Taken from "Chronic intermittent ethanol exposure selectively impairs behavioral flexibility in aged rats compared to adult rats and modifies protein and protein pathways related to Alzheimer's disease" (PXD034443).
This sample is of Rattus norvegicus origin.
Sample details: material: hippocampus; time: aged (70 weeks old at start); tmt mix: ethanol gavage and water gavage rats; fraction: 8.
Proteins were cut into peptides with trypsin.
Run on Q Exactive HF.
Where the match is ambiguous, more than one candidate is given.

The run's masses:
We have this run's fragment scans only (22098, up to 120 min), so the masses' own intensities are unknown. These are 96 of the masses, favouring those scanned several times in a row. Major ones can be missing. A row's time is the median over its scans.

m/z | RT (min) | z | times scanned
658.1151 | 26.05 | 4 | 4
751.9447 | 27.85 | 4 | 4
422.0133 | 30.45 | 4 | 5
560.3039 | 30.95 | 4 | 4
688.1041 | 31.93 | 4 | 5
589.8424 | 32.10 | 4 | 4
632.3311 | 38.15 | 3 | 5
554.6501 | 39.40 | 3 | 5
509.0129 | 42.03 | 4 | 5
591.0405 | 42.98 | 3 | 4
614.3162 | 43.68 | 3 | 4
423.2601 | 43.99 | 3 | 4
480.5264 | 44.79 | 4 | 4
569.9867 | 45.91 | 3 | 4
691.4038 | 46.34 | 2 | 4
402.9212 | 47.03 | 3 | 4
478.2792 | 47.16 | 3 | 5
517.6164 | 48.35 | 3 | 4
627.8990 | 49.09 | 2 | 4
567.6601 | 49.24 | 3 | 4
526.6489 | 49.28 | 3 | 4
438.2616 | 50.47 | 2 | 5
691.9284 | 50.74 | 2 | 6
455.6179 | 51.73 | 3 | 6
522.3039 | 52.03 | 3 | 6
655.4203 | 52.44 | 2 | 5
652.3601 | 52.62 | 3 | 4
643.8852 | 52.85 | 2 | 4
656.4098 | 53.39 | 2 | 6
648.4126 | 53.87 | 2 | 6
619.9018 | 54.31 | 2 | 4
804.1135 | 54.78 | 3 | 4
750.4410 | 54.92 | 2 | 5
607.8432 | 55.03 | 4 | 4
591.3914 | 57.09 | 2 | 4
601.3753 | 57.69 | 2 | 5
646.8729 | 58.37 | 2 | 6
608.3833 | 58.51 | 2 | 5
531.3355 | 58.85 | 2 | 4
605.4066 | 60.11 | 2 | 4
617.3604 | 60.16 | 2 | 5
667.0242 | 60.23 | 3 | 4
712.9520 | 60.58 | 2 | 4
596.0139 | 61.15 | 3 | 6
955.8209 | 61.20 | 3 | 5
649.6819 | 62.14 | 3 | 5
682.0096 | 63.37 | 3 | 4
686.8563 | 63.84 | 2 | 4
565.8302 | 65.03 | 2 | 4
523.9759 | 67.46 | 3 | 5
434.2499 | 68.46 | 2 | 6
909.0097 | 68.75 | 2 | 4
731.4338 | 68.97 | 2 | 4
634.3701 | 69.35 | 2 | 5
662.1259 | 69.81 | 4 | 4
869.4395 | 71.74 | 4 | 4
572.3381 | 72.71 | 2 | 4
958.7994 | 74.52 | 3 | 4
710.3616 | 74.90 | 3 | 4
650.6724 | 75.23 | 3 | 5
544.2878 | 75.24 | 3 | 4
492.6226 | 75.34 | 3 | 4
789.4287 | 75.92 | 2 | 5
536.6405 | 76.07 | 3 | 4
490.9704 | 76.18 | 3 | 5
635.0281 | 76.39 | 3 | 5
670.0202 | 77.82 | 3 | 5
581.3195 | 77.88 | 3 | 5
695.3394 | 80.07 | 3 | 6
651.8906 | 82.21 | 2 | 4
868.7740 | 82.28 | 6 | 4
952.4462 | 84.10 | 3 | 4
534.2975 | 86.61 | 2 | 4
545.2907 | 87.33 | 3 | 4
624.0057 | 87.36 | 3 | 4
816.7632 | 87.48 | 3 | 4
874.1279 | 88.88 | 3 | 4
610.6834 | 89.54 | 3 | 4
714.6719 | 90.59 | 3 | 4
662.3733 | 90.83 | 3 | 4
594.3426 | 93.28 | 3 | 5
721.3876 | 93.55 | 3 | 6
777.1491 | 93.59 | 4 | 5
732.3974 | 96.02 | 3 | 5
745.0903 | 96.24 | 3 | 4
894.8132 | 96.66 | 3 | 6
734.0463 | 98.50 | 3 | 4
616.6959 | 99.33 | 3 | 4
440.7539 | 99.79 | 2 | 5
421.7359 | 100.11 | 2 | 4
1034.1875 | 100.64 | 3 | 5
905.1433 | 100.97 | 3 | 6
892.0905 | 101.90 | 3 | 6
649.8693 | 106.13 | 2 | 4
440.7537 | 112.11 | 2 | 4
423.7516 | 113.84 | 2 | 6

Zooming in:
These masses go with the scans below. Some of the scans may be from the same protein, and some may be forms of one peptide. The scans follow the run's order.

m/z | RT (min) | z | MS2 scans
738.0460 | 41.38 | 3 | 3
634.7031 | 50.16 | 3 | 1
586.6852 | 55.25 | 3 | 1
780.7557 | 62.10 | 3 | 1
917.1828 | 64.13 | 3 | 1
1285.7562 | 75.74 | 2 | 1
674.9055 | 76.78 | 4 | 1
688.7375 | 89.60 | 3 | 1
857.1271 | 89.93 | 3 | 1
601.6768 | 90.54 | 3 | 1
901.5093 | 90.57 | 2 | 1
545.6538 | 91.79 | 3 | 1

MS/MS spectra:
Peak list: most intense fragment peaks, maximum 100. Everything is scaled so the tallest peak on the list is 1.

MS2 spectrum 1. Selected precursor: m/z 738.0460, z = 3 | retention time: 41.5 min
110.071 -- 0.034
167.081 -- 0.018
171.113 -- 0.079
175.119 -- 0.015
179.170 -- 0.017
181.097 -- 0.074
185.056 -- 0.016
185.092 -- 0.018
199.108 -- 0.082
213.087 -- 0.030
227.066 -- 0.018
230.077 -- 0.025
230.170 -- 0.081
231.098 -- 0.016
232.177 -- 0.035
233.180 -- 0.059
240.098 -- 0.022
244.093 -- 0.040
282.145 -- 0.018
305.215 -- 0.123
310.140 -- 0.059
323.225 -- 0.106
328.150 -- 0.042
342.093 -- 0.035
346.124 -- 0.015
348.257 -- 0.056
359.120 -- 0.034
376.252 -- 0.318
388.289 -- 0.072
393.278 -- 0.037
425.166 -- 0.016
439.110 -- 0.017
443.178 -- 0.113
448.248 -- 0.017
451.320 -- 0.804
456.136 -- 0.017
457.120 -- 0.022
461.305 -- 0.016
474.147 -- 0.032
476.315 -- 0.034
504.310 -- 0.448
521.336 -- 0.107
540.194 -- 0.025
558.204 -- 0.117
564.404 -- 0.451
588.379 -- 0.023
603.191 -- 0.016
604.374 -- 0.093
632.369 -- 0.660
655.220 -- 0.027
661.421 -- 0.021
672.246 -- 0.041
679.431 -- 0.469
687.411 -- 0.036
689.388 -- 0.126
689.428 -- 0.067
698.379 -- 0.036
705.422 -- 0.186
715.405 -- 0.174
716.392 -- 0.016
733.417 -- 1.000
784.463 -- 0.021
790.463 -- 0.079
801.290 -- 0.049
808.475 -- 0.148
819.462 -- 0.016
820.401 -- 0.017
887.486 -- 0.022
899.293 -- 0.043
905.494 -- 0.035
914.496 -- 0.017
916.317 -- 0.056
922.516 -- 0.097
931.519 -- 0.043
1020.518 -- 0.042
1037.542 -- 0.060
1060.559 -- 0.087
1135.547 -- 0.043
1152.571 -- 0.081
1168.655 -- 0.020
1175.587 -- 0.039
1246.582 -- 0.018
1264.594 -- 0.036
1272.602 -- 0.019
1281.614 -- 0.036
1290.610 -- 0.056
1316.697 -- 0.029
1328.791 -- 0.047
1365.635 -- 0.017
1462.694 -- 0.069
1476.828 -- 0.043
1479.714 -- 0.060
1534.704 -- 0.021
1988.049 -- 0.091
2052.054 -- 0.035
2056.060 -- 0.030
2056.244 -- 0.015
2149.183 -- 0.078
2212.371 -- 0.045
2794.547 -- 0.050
Call: (+304.21)-AQQTPTEDDNEDLK(+304.21)
Estimated confidence: very strong, 99%
Protein: MTCL family member 3 (Mtcl3, A0ABK0L8H3)
Identified fragments: 171.11 is TP-CO internal, 181.10 is TP-H2O internal, 199.11 is TP internal, 213.09 is TE-H2O internal, 230.08 is DN internal, 231.10 is TE internal, 244.09 is NE internal, 305.22 is tag ion, 310.14 is PTE-H2O internal, 328.15 is PTE internal, 346.12 is TED internal, 348.26 is a1, 359.12 is DNE internal, 376.25 is b1, 443.18 is PTED internal, 451.32 is y1, 474.15 is EDDN internal, 476.32 is a2, 504.31 is b2, 558.20 is PTEDD internal, 564.40 is y2, 604.37 is a3, 632.37 is b3, 661.42 is y3-H2O, 672.25 is PTEDDN internal, 679.43 is y3, 705.42 is a4, 715.41 is b4-H2O, 716.39 is b4-NH3, 733.42 is b4, 790.46 is y4-H2O, 808.48 is y4, 905.49 is y5-NH3, 914.50 is b6-NH3, 922.52 is y5, 931.52 is b6, 1020.52 is y6-NH3, 1037.54 is y6, 1060.56 is b7, 1135.55 is y7-NH3, 1152.57 is y7, 1175.59 is b8, 1264.59 is y8-NH3, 1272.60 is b9-H2O, 1281.61 is y8, 1290.61 is b9, 1365.64 is y9-NH3, 1462.69 is y10-NH3, 1479.71 is y10

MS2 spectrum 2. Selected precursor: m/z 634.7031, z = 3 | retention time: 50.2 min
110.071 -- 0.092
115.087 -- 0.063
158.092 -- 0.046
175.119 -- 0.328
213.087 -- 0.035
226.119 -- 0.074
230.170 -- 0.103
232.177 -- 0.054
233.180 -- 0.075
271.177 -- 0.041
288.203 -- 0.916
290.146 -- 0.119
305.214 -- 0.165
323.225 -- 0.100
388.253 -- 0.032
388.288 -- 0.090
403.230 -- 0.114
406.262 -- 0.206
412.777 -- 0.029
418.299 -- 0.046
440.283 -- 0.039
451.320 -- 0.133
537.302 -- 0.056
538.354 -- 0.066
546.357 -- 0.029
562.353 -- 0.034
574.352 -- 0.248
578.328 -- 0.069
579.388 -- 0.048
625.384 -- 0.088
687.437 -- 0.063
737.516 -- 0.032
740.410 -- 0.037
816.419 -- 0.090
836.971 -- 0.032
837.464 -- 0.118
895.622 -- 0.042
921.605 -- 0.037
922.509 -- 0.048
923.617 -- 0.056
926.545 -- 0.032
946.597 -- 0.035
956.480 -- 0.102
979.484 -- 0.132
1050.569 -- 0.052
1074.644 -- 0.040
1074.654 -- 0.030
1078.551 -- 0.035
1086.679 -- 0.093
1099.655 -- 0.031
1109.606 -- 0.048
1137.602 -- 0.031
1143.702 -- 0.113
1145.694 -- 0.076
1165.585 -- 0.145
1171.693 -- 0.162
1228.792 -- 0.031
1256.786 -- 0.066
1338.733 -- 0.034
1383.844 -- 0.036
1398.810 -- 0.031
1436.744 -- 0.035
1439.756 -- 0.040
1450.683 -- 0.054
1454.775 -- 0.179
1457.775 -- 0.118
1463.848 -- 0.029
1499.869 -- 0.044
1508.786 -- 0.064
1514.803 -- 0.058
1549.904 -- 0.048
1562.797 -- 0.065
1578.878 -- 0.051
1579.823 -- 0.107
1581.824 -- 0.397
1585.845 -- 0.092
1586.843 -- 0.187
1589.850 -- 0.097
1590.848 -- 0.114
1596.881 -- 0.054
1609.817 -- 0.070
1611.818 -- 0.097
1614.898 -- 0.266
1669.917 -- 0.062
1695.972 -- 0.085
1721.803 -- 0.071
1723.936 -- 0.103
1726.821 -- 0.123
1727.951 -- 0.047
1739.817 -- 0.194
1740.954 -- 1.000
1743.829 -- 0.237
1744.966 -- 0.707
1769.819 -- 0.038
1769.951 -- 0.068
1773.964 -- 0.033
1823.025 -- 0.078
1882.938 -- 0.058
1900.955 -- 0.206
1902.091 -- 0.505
Call: (+304.21)-K(+304.21)SVYGLQN(+0.98)DIR
Estimated confidence: strong, 95%
Protein: Regulator of G-protein signaling 7 (Rgs7, P49803)
Identified fragments: 158.09 is y1-NH3, 175.12 is y1, 271.18 is y2-NH3, 288.20 is y2, 305.21 is tag ion, 403.23 is y3, 412.78 is b2++, 737.52 is b1, 816.42 is y7, 895.62 is a3, 923.62 is b3, 979.48 is y8, 1078.55 is y9, 1086.68 is b4, 1143.70 is b5, 1165.59 is y10, 1228.79 is a6, 1256.79 is b6, 1499.87 is b8, 1596.88 is b9-H2O, 1614.90 is b9, 1902.09 is precursor

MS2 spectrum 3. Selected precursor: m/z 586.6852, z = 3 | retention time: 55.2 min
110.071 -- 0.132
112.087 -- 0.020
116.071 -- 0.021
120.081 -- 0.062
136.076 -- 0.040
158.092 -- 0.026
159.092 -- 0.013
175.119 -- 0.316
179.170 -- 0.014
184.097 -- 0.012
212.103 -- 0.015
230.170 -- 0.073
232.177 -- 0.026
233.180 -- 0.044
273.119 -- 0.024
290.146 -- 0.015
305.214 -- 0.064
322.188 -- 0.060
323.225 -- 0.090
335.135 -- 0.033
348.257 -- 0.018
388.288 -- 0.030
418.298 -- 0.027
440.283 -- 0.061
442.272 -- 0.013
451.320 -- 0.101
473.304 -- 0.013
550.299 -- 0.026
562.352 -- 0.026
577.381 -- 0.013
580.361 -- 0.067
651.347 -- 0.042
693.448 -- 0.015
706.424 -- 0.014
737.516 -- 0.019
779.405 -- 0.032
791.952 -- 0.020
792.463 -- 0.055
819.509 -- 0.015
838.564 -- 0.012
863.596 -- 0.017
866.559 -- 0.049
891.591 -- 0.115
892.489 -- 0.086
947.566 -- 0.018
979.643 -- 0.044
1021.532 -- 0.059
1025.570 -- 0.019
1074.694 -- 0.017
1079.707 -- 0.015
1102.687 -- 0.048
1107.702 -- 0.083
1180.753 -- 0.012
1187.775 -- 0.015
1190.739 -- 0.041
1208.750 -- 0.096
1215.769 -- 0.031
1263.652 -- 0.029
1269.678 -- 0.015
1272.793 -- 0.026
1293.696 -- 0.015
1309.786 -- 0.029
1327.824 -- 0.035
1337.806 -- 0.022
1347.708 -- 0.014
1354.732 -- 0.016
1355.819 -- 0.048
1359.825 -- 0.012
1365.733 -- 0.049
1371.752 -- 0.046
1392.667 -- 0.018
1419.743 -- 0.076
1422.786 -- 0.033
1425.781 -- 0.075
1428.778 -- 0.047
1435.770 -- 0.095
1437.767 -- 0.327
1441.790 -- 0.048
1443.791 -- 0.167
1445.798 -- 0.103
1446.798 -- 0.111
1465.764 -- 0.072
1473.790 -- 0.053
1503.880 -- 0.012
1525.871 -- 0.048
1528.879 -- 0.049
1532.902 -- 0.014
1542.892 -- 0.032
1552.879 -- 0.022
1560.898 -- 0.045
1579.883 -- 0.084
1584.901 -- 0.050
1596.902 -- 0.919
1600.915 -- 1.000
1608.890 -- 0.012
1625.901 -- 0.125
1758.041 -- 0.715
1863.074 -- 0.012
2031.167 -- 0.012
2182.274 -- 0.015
Call: (+304.21)-K(+304.21)ELQTFIDR
Estimated confidence: very strong, 99%
Protein: MTCL family member 3 (Mtcl3, A0ABK0L8H3)
Identified fragments: 112.09 is immonium R-NH3, 120.08 is immonium F, 158.09 is y1-NH3, 175.12 is y1, 273.12 is y2-NH3, 290.15 is y2, 305.21 is tag ion, 550.30 is y4, 651.35 is y5, 737.52 is b1, 779.41 is y6, 792.46 is b8++, 838.56 is a2, 866.56 is b2, 892.49 is y7, 979.64 is b3, 1021.53 is y8, 1079.71 is a4, 1107.70 is b4, 1180.75 is a5, 1190.74 is b5-H2O, 1208.75 is b5, 1327.82 is a6, 1337.81 is b6-H2O, 1355.82 is b6, 1758.04 is precursor

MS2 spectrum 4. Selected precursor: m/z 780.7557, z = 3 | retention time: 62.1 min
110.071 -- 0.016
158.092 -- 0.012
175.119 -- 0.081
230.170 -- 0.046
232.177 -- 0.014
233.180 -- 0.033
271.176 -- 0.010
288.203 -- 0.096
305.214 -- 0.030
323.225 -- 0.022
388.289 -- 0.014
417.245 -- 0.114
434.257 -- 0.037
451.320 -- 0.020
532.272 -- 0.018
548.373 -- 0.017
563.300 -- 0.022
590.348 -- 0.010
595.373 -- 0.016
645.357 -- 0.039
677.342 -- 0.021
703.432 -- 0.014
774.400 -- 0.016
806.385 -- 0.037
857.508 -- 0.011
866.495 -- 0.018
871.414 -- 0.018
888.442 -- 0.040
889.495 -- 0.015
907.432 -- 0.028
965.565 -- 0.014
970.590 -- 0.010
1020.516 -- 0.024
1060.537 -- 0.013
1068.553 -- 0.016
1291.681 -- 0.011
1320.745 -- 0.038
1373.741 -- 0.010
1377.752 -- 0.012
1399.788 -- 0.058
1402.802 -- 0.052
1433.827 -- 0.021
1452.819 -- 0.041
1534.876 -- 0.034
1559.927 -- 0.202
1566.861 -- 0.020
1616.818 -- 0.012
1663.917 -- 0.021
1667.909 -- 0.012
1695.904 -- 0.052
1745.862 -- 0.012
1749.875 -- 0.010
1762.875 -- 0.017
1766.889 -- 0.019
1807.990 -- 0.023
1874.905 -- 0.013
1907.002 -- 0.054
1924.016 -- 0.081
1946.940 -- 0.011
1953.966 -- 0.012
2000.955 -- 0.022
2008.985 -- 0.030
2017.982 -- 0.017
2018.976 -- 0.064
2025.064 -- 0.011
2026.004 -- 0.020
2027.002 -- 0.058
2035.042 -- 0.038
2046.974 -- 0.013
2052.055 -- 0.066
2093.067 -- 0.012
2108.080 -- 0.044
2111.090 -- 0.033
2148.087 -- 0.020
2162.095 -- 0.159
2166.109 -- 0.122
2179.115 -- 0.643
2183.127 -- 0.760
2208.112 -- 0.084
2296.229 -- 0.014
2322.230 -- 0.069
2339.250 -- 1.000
Call: (+304.21)-EENETLK(+304.21)NEIDELR
Estimated confidence: very strong, 99%
Protein: MTCL family member 3 (Mtcl3, A0ABK0L8H3)
Identified fragments: 158.09 is y1-NH3, 175.12 is y1, 271.18 is y2-NH3, 288.20 is y2, 305.21 is tag ion, 417.25 is y3, 434.26 is b1, 532.27 is y4, 563.30 is b2, 645.36 is y5, 677.34 is b3, 774.40 is y6, 806.39 is b4, 871.41 is y7-NH3, 888.44 is y7, 907.43 is b5, 1020.52 is b6, 1320.75 is y8, 1433.83 is y9, 1452.82 is b7, 1534.88 is y10, 1566.86 is b8, 1663.92 is y11, 1667.91 is a9, 1695.90 is b9, 1907.00 is y13, 1924.02 is b11, 2035.04 is b12-H2O

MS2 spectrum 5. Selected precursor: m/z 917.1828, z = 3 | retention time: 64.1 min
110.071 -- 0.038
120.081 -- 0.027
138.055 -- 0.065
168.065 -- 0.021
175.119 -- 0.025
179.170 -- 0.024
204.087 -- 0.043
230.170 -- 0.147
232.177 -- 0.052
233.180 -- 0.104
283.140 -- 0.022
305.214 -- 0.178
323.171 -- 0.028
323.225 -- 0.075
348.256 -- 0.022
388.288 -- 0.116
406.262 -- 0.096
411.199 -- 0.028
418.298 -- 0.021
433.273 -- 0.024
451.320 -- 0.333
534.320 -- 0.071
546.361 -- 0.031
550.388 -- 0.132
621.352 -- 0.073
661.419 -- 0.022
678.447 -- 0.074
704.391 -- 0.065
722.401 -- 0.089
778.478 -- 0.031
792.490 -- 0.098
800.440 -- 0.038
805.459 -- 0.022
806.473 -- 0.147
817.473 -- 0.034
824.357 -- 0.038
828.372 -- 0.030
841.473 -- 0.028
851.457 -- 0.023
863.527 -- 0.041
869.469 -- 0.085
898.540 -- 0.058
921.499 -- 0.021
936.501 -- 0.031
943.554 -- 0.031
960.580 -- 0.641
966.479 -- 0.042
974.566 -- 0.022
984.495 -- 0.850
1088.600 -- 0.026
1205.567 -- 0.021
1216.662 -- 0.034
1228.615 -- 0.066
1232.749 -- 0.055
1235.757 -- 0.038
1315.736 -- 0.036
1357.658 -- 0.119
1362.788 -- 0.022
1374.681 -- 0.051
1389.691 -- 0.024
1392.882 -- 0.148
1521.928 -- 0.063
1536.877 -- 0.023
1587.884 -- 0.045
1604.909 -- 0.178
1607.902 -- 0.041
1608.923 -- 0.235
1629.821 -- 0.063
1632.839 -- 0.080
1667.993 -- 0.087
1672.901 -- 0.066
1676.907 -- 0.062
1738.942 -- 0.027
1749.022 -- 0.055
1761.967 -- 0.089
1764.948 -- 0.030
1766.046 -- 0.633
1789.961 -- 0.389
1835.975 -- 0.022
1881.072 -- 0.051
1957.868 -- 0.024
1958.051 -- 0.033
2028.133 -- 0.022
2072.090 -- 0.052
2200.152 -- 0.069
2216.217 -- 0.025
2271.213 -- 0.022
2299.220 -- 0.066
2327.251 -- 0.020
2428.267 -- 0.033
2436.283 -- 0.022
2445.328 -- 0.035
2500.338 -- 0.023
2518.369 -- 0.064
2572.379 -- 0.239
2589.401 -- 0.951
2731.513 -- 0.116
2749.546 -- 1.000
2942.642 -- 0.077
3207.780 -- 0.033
Call: (+304.21)-TQSTFDPFEK(+304.21)PANQVK(+304.21)
Estimated confidence: very strong, 99%
Protein: Cyclin-dependent kinase 14 (Cdk14, A0A8I6A7V5)
Identified fragments: 120.08 is immonium F, 283.14 is PAN internal, 305.21 is tag ion, 406.26 is b1, 411.20 is PANQ internal, 451.32 is y1, 534.32 is b2, 550.39 is y2, 621.35 is b3, 661.42 is y3-NH3, 678.45 is y3, 704.39 is b4-H2O, 722.40 is b4, 792.49 is y4, 806.47 is PFEK(+304.21) internal, 841.47 is a5, 851.46 is b5-H2O, 863.53 is y5, 869.47 is b5, 943.55 is y6-NH3, 960.58 is y6, 966.48 is b6-H2O, 974.57 is PFEK(+304.21)PA internal, 984.50 is b6, 1228.62 is b8, 1357.66 is b9, 1392.88 is y7, 1521.93 is y8, 1749.02 is y10-NH3, 1761.97 is a10, 1766.05 is y10, 1789.96 is b10, 1881.07 is y11, 1958.05 is b12, 2028.13 is y12, 2072.09 is b13, 2200.15 is b14, 2216.22 is y14, 2271.21 is a15, 2299.22 is b15, 2327.25 is y15-NH3, 2749.55 is precursor

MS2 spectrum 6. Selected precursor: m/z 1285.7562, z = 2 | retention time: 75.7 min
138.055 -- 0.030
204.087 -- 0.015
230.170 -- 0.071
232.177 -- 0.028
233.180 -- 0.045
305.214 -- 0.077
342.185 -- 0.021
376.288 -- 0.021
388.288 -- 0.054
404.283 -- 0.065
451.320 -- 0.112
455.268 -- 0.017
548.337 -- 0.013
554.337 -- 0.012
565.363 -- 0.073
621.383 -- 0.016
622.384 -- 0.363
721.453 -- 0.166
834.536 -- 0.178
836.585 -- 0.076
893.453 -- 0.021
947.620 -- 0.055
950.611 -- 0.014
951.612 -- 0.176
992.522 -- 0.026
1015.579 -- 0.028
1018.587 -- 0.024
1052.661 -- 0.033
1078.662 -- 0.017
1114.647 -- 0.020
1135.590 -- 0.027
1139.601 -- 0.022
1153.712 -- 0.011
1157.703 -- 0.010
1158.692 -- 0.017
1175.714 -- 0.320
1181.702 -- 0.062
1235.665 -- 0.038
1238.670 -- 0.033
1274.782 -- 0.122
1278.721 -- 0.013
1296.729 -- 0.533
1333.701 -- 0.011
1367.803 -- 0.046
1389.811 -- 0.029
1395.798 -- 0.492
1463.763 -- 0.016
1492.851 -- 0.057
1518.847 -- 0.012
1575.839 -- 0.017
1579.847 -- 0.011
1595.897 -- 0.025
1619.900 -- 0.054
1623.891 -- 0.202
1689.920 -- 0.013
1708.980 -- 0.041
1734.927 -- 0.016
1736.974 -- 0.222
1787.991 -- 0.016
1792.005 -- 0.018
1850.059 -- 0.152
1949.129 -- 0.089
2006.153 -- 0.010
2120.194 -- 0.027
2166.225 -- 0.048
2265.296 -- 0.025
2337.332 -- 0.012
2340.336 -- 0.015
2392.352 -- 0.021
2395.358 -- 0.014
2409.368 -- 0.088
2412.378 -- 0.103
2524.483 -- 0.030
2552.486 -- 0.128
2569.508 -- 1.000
Call: (+304.21)-VK(+304.21)DTEDVPMILVGNK(+304.21)
Estimated confidence: very strong, 99%
Protein: Ras-related protein Rap-1A (Rap1a, P62836)
Identified fragments: 305.21 is tag ion, 342.19 is PMI internal, 376.29 is a1, 404.28 is b1, 451.32 is y1, 455.27 is PMIL internal, 548.34 is y2-NH3, 554.34 is PMILV internal, 565.36 is y2, 622.38 is y3, 721.45 is y4, 834.54 is y5, 836.59 is b2, 947.62 is y6, 951.61 is b3, 1052.66 is b4, 1078.66 is y7, 1153.71 is a5, 1158.69 is y8-NH3, 1175.71 is y8, 1181.70 is b5, 1274.78 is y9, 1278.72 is b6-H2O, 1296.73 is b6, 1367.80 is a7, 1389.81 is y10, 1395.80 is b7, 1492.85 is b8, 1518.85 is y11, 1595.90 is a9, 1619.90 is y12, 1623.89 is b9, 1708.98 is a10, 1734.93 is y13, 1736.97 is b10, 1850.06 is b11, 1949.13 is b12, 2006.15 is b13, 2120.19 is b14

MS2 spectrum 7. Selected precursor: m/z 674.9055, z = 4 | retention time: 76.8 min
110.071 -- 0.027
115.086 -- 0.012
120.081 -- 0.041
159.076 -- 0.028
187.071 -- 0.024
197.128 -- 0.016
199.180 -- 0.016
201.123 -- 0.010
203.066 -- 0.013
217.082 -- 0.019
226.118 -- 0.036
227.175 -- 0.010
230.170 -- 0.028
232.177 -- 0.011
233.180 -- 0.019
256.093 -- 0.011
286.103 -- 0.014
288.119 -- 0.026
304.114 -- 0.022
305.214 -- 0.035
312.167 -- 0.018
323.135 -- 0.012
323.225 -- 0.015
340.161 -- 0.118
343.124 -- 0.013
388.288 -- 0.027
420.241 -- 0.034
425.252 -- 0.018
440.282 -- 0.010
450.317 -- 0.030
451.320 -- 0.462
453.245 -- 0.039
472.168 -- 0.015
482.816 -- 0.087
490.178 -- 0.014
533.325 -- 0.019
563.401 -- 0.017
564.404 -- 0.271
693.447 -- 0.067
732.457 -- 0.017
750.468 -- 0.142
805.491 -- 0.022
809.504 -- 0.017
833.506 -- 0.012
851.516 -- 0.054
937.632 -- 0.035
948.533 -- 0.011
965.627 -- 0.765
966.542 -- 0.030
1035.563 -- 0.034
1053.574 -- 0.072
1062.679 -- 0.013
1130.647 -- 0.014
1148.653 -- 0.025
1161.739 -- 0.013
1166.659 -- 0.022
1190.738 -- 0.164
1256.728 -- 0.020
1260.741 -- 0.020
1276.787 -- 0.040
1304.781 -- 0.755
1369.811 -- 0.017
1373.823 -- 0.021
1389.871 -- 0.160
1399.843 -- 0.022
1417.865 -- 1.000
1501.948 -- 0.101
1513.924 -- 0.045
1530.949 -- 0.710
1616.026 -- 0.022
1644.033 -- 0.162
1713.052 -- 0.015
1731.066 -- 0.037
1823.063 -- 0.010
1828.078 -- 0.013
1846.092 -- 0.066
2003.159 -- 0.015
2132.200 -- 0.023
Call: (+304.21)-DLK(+304.21)PQNLLISDTGELK(+304.21)
Estimated confidence: very strong, 99%
Protein: Cyclin-dependent kinase 14 (Cdk14, A0A8I6A7V5)
Identified fragments: 159.08 is TG internal, 187.07 is GE internal, 199.18 is LL-CO internal, 201.12 is IS internal, 203.07 is SD internal, 217.08 is DT internal, 226.12 is PQ internal, 227.18 is LL internal, 286.10 is SDT-H2O internal, 288.12 is TGE internal, 304.11 is SDT internal, 305.21 is tag ion, 340.16 is PQN internal, 420.24 is b1, 451.32 is y1, 453.25 is PQNL internal, 533.33 is b2, 564.40 is y2, 693.45 is y3, 732.46 is y4-H2O, 750.47 is y4, 833.51 is y5-H2O, 851.52 is y5, 937.63 is a3, 948.53 is y6-H2O, 965.63 is b3, 966.54 is y6, 1035.56 is y7-H2O, 1053.57 is y7, 1062.68 is b4, 1148.65 is y8-H2O, 1166.66 is y8, 1190.74 is b5, 1276.79 is a6, 1304.78 is b6, 1389.87 is a7, 1399.84 is b7-H2O, 1417.87 is b7, 1513.92 is b8-NH3, 1530.95 is b8, 1644.03 is b9, 1713.05 is b10-H2O, 1731.07 is b10, 1828.08 is b11-H2O, 1846.09 is b11

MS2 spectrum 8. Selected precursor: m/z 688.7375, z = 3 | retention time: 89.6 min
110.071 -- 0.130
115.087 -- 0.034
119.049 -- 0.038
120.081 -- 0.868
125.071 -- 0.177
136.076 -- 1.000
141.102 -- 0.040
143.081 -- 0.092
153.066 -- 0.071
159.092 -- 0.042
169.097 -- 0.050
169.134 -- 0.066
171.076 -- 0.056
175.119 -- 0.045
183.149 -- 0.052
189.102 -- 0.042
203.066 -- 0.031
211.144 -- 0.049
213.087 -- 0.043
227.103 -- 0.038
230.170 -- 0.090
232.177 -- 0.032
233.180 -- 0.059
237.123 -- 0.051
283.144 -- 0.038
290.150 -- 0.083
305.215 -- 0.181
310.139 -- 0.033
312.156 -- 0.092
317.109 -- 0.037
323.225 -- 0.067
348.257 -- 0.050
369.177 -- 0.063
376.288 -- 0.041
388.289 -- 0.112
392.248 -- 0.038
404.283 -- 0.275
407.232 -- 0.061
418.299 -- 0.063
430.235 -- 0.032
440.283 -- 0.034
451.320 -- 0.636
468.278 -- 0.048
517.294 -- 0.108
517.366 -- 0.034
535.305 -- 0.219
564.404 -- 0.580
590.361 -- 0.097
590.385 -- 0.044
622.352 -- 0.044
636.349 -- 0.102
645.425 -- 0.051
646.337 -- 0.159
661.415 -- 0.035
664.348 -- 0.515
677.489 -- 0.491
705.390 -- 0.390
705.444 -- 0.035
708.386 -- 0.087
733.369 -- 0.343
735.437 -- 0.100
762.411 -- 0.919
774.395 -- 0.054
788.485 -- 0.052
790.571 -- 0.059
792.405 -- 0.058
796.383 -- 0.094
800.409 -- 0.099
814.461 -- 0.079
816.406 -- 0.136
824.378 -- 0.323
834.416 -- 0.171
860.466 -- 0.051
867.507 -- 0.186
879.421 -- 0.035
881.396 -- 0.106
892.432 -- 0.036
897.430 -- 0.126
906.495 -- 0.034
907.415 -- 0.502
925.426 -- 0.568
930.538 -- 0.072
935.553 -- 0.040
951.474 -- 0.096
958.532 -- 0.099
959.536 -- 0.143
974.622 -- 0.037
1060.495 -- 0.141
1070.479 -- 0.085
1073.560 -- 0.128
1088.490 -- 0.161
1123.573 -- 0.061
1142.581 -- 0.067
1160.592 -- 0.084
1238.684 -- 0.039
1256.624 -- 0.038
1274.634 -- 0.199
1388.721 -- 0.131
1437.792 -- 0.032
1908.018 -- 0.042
Call: (+304.21)-VWDGPVDSNILLK(+304.21)
Estimated confidence: very strong, 99%
Protein: Multiple domain complement regulator 1 (Csmd1, Q45NC2)
Identified fragments: 159.09 is immonium W, 305.22 is tag ion, 312.16 is PVD internal, 317.11 is DSN internal, 369.18 is DGPV internal, 376.29 is a1, 404.28 is b1, 451.32 is y1, 564.40 is y2, 590.36 is b2, 677.49 is y3, 705.39 is b3, 762.41 is b4, 790.57 is y4, 930.54 is a6, 958.53 is b6, 974.62 is y6-NH3, 1073.56 is b7, 1142.58 is b8-H2O, 1160.59 is b8, 1256.62 is b9-H2O, 1274.63 is b9

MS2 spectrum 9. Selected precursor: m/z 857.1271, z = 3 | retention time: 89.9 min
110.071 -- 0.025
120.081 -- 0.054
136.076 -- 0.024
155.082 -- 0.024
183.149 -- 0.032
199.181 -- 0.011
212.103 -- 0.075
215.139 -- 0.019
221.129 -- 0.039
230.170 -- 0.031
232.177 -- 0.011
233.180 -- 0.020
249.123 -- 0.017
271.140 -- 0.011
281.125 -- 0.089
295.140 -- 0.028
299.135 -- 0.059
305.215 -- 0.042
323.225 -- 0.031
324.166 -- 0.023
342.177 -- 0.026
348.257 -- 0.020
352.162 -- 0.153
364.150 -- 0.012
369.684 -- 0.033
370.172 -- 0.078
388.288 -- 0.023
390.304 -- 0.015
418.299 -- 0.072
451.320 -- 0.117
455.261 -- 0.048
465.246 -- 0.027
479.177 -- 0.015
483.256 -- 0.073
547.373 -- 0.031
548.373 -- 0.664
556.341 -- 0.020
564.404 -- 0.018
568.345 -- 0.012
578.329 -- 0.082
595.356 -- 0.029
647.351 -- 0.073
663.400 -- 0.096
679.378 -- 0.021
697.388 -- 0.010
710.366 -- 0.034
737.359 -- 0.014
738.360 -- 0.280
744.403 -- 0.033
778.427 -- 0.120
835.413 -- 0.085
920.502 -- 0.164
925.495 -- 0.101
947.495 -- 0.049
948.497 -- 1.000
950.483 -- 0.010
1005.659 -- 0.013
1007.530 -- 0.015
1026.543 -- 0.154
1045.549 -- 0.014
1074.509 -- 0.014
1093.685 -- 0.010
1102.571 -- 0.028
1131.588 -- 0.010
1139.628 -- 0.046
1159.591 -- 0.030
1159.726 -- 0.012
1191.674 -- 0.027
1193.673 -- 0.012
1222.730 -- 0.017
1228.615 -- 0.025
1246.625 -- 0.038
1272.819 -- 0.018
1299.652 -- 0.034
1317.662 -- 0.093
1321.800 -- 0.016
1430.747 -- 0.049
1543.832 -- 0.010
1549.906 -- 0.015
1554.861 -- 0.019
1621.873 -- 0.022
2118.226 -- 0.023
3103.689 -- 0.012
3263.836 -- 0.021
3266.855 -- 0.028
Call: (+304.21)-IC(+57.02)C(+57.02)PLPGGSALITFDDPK(+304.21)
Estimated confidence: very strong, 99%
Protein: Interferon-induced protein 35 (Ifi35, F7FJL7)
Identified fragments: 120.08 is immonium F, 155.08 is PG internal, 212.10 is PGG internal, 215.14 is IT internal, 221.13 is TF-CO internal, 249.12 is TF internal, 299.14 is PGGS internal, 305.22 is tag ion, 364.15 is TFD internal, 370.17 is PGGSA internal, 390.30 is a1, 418.30 is b1, 451.32 is y1, 479.18 is TFDD internal, 483.26 is PGGSAL internal, 548.37 is y2, 578.33 is b2, 663.40 is y3, 710.37 is a3, 738.36 is b3, 778.43 is y4, 835.41 is b4, 920.50 is a5, 925.50 is y5, 948.50 is b5, 1026.54 is y6, 1045.55 is b6, 1102.57 is b7, 1139.63 is y7, 1159.59 is b8, 1228.62 is b9-H2O, 1246.63 is b9, 1299.65 is b10-H2O, 1317.66 is b10, 1430.75 is b11, 1543.83 is b12, 1621.87 is y13

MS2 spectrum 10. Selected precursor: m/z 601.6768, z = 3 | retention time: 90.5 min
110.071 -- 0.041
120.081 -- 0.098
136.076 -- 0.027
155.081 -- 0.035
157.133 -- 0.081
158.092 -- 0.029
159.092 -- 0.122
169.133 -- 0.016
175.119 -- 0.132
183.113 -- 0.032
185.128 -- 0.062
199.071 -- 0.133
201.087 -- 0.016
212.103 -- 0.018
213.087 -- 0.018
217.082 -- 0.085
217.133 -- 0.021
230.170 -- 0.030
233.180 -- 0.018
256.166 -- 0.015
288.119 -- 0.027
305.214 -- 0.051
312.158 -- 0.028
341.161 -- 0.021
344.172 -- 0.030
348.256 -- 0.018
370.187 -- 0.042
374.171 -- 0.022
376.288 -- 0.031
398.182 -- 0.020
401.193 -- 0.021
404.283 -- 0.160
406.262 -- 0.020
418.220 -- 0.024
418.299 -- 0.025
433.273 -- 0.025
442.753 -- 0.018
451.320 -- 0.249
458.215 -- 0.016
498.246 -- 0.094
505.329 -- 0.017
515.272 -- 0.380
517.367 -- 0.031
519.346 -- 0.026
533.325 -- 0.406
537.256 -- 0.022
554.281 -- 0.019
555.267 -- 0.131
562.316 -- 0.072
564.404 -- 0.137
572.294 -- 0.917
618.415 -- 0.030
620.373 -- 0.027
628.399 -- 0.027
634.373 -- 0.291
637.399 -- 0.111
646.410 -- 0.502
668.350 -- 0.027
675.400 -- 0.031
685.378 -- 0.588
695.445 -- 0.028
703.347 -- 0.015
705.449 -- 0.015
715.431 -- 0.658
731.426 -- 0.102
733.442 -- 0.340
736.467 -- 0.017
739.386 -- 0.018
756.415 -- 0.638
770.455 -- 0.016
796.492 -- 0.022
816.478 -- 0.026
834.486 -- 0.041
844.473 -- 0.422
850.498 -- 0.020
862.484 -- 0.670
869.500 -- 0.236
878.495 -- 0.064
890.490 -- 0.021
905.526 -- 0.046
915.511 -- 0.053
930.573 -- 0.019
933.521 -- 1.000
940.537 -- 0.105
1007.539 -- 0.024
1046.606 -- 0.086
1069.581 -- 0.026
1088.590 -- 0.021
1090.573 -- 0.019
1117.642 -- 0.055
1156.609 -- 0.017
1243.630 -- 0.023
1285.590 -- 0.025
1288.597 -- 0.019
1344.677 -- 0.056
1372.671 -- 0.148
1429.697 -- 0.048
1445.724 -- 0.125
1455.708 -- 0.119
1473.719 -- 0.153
Call: (+304.21)-VELSEALALGPGWR isolated at M+1
Estimated confidence: very strong, 99%
Protein: U8 snoRNA-decapping enzyme (Nudt16, G3V7P6)
Identified fragments: 155.08 is GP internal, 157.13 is AL-CO internal, 158.09 is y1-NH3, 159.09 is immonium W, 175.12 is y1, 185.13 is AL internal, 199.07 is SE-H2O internal, 201.09 is EA internal, 212.10 is GPG internal, 217.08 is SE internal, 256.17 is ALA internal, 288.12 is SEA internal, 305.21 is tag ion, 341.16 is PGW internal, 344.17 is y2-NH3, 376.29 is a1, 398.18 is GPGW internal, 401.19 is y3-NH3, 404.28 is b1, 418.22 is y3, 498.25 is y4-NH3, 505.33 is a2, 515.27 is y4, 533.33 is b2, 555.27 is y5-NH3, 572.29 is y5, 618.42 is a3, 628.40 is b3-H2O, 646.41 is b3, 668.35 is y6-NH3, 685.38 is y6, 705.45 is a4, 715.43 is b4-H2O, 733.44 is b4, 739.39 is y7-NH3, 756.42 is y7, 834.49 is a5, 844.47 is b5-H2O, 862.48 is b5, 869.50 is y8, 905.53 is a6, 915.51 is b6-H2O, 933.52 is b6, 940.54 is y9, 1046.61 is b7, 1069.58 is y10, 1117.64 is b8, 1156.61 is y11

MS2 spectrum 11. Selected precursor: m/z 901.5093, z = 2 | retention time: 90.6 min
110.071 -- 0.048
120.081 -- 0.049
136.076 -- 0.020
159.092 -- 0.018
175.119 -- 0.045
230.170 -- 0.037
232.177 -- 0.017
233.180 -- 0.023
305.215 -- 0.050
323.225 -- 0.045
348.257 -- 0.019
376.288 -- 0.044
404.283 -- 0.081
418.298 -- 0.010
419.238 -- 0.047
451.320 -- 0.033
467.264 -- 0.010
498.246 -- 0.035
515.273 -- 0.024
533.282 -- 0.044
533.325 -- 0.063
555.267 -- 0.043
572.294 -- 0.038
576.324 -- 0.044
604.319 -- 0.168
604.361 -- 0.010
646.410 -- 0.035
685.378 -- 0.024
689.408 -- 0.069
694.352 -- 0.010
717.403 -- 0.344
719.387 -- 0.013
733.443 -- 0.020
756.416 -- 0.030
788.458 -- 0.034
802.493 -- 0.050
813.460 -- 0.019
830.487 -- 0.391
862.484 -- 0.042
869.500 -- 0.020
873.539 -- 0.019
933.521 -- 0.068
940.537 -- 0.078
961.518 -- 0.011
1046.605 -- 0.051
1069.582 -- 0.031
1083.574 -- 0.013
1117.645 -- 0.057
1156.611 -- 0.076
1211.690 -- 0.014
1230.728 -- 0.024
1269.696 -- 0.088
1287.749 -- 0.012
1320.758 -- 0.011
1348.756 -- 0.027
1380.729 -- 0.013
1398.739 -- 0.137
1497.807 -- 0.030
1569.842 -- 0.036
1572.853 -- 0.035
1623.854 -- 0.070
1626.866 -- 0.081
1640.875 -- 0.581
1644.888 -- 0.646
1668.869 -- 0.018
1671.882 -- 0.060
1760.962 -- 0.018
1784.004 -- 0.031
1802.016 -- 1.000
Call: (+304.21)-VELSEALALGPGWR
Estimated confidence: very strong, 99%
Protein: U8 snoRNA-decapping enzyme (Nudt16, G3V7P6)
Identified fragments: 159.09 is immonium W, 175.12 is y1, 305.22 is tag ion, 376.29 is a1, 404.28 is b1, 498.25 is y4-NH3, 515.27 is y4, 533.33 is b2, 555.27 is y5-NH3, 572.29 is y5, 646.41 is b3, 685.38 is y6, 733.44 is b4, 756.42 is y7, 862.48 is b5, 869.50 is y8, 933.52 is b6, 940.54 is y9, 1046.61 is b7, 1069.58 is y10, 1117.65 is b8, 1156.61 is y11, 1230.73 is b9, 1269.70 is y12, 1287.75 is b10, 1380.73 is y13-H2O, 1398.74 is y13, 1802.02 is precursor

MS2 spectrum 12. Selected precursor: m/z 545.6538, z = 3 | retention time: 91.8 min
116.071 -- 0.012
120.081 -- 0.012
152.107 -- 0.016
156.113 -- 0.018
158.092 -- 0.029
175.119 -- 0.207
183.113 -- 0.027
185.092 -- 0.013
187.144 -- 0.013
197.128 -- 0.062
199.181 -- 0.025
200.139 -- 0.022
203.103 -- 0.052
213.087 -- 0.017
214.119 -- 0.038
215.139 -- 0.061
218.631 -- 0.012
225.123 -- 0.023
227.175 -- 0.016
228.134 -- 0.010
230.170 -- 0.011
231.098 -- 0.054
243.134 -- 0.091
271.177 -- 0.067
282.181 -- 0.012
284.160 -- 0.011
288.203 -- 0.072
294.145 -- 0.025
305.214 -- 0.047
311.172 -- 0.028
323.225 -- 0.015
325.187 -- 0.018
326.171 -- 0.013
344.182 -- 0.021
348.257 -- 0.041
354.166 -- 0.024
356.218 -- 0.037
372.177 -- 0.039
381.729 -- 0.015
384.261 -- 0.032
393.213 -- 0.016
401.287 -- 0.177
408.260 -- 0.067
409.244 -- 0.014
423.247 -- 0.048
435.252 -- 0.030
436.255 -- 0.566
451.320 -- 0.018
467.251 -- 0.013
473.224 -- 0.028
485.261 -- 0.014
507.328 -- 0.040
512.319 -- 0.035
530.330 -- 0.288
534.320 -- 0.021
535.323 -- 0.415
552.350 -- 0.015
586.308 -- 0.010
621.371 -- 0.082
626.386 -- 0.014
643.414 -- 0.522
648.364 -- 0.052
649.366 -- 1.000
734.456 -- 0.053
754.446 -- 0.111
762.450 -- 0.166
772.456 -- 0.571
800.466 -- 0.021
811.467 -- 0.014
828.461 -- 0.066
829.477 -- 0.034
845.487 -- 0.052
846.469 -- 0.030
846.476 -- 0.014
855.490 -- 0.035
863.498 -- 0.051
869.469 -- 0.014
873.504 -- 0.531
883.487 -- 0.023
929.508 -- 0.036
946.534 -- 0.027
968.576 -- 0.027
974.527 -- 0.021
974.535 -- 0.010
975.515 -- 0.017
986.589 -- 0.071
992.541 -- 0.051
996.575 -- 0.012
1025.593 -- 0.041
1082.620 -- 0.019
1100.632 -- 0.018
Call: (+304.21)-MVNLTELELIR
Estimated confidence: very strong, 99%
Protein: Volume-regulated anion channel subunit LRRC8A (Lrrc8a, Q4V8I7)
Identified fragments: 158.09 is y1-NH3, 175.12 is y1, 187.14 is LT-CO internal, 197.13 is LT-H2O internal, 199.18 is LI-CO internal, 200.14 is NL-CO internal, 203.10 is TE-CO internal, 213.09 is TE-H2O internal, 214.12 is VN internal, 215.14 is LT internal, 225.12 is EL-H2O internal, 227.18 is LI internal, 228.13 is NL internal, 231.10 is TE internal, 243.13 is EL internal, 271.18 is y2-NH3, 288.20 is y2, 305.21 is tag ion, 326.17 is LTE-H2O internal, 344.18 is LTE internal, 354.17 is ELE-H2O internal, 356.22 is LEL internal, 372.18 is ELE internal, 384.26 is y3-NH3, 401.29 is y3, 408.26 is a1, 436.26 is b1, 473.22 is TELE internal, 485.26 is ELEL internal, 507.33 is a2, 512.32 is y4-H2O, 530.33 is y4, 535.32 is b2, 621.37 is a3, 626.39 is y5-NH3, 643.41 is y5, 649.37 is b3, 734.46 is a4, 754.45 is y6-H2O, 762.45 is b4, 772.46 is y6, 845.49 is b5-H2O, 846.47 is b5-NH3, 855.49 is y7-H2O, 863.50 is b5, 873.50 is y7, 968.58 is y8-H2O, 974.53 is b6-H2O, 975.52 is b6-NH3, 986.59 is y8, 992.54 is b6, 1082.62 is y9-H2O, 1100.63 is y9

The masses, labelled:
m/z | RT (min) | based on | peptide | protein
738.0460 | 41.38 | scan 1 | (+304.21)-AQQTPTEDDNEDLK(+304.21) | Mtcl3
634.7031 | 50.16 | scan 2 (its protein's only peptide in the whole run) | (+304.21)-K(+304.21)SVYGLQN(+0.98)DIR | Rgs7 (rests on one peptide)
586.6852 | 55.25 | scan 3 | (+304.21)-K(+304.21)ELQTFIDR | Mtcl3
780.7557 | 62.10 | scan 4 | (+304.21)-EENETLK(+304.21)NEIDELR | Mtcl3
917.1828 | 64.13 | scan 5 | (+304.21)-TQSTFDPFEK(+304.21)PANQVK(+304.21) | Cdk14
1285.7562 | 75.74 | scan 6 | (+304.21)-VK(+304.21)DTEDVPMILVGNK(+304.21) | Rap1a
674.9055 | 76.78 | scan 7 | (+304.21)-DLK(+304.21)PQNLLISDTGELK(+304.21) | Cdk14
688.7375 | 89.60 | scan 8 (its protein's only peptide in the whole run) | (+304.21)-VWDGPVDSNILLK(+304.21) | Csmd1 (rests on one peptide)
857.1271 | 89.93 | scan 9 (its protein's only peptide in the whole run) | (+304.21)-IC(+57.02)C(+57.02)PLPGGSALITFDDPK(+304.21) | Ifi35 (rests on one peptide)
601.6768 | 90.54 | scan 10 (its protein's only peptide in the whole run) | (+304.21)-VELSEALALGPGWR isolated at M+1 | Nudt16 (rests on one peptide)
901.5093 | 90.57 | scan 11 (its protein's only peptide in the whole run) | (+304.21)-VELSEALALGPGWR | Nudt16 (rests on one peptide)
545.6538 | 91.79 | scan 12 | (+304.21)-MVNLTELELIR | Lrrc8a

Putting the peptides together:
- Scans 1, 3 and 4: 3 peptides of MTCL family member 3 (Mtcl3, A0ABK0L8H3). These scans cover residues 358-371, 510-523 and 880-888 of its 974 residues.
- Scans 5 and 7: 2 peptides of Cyclin-dependent kinase 14 (Cdk14, A0A8I6A7V5). These scans cover residues 84-99 and 264-279 of its 477 residues.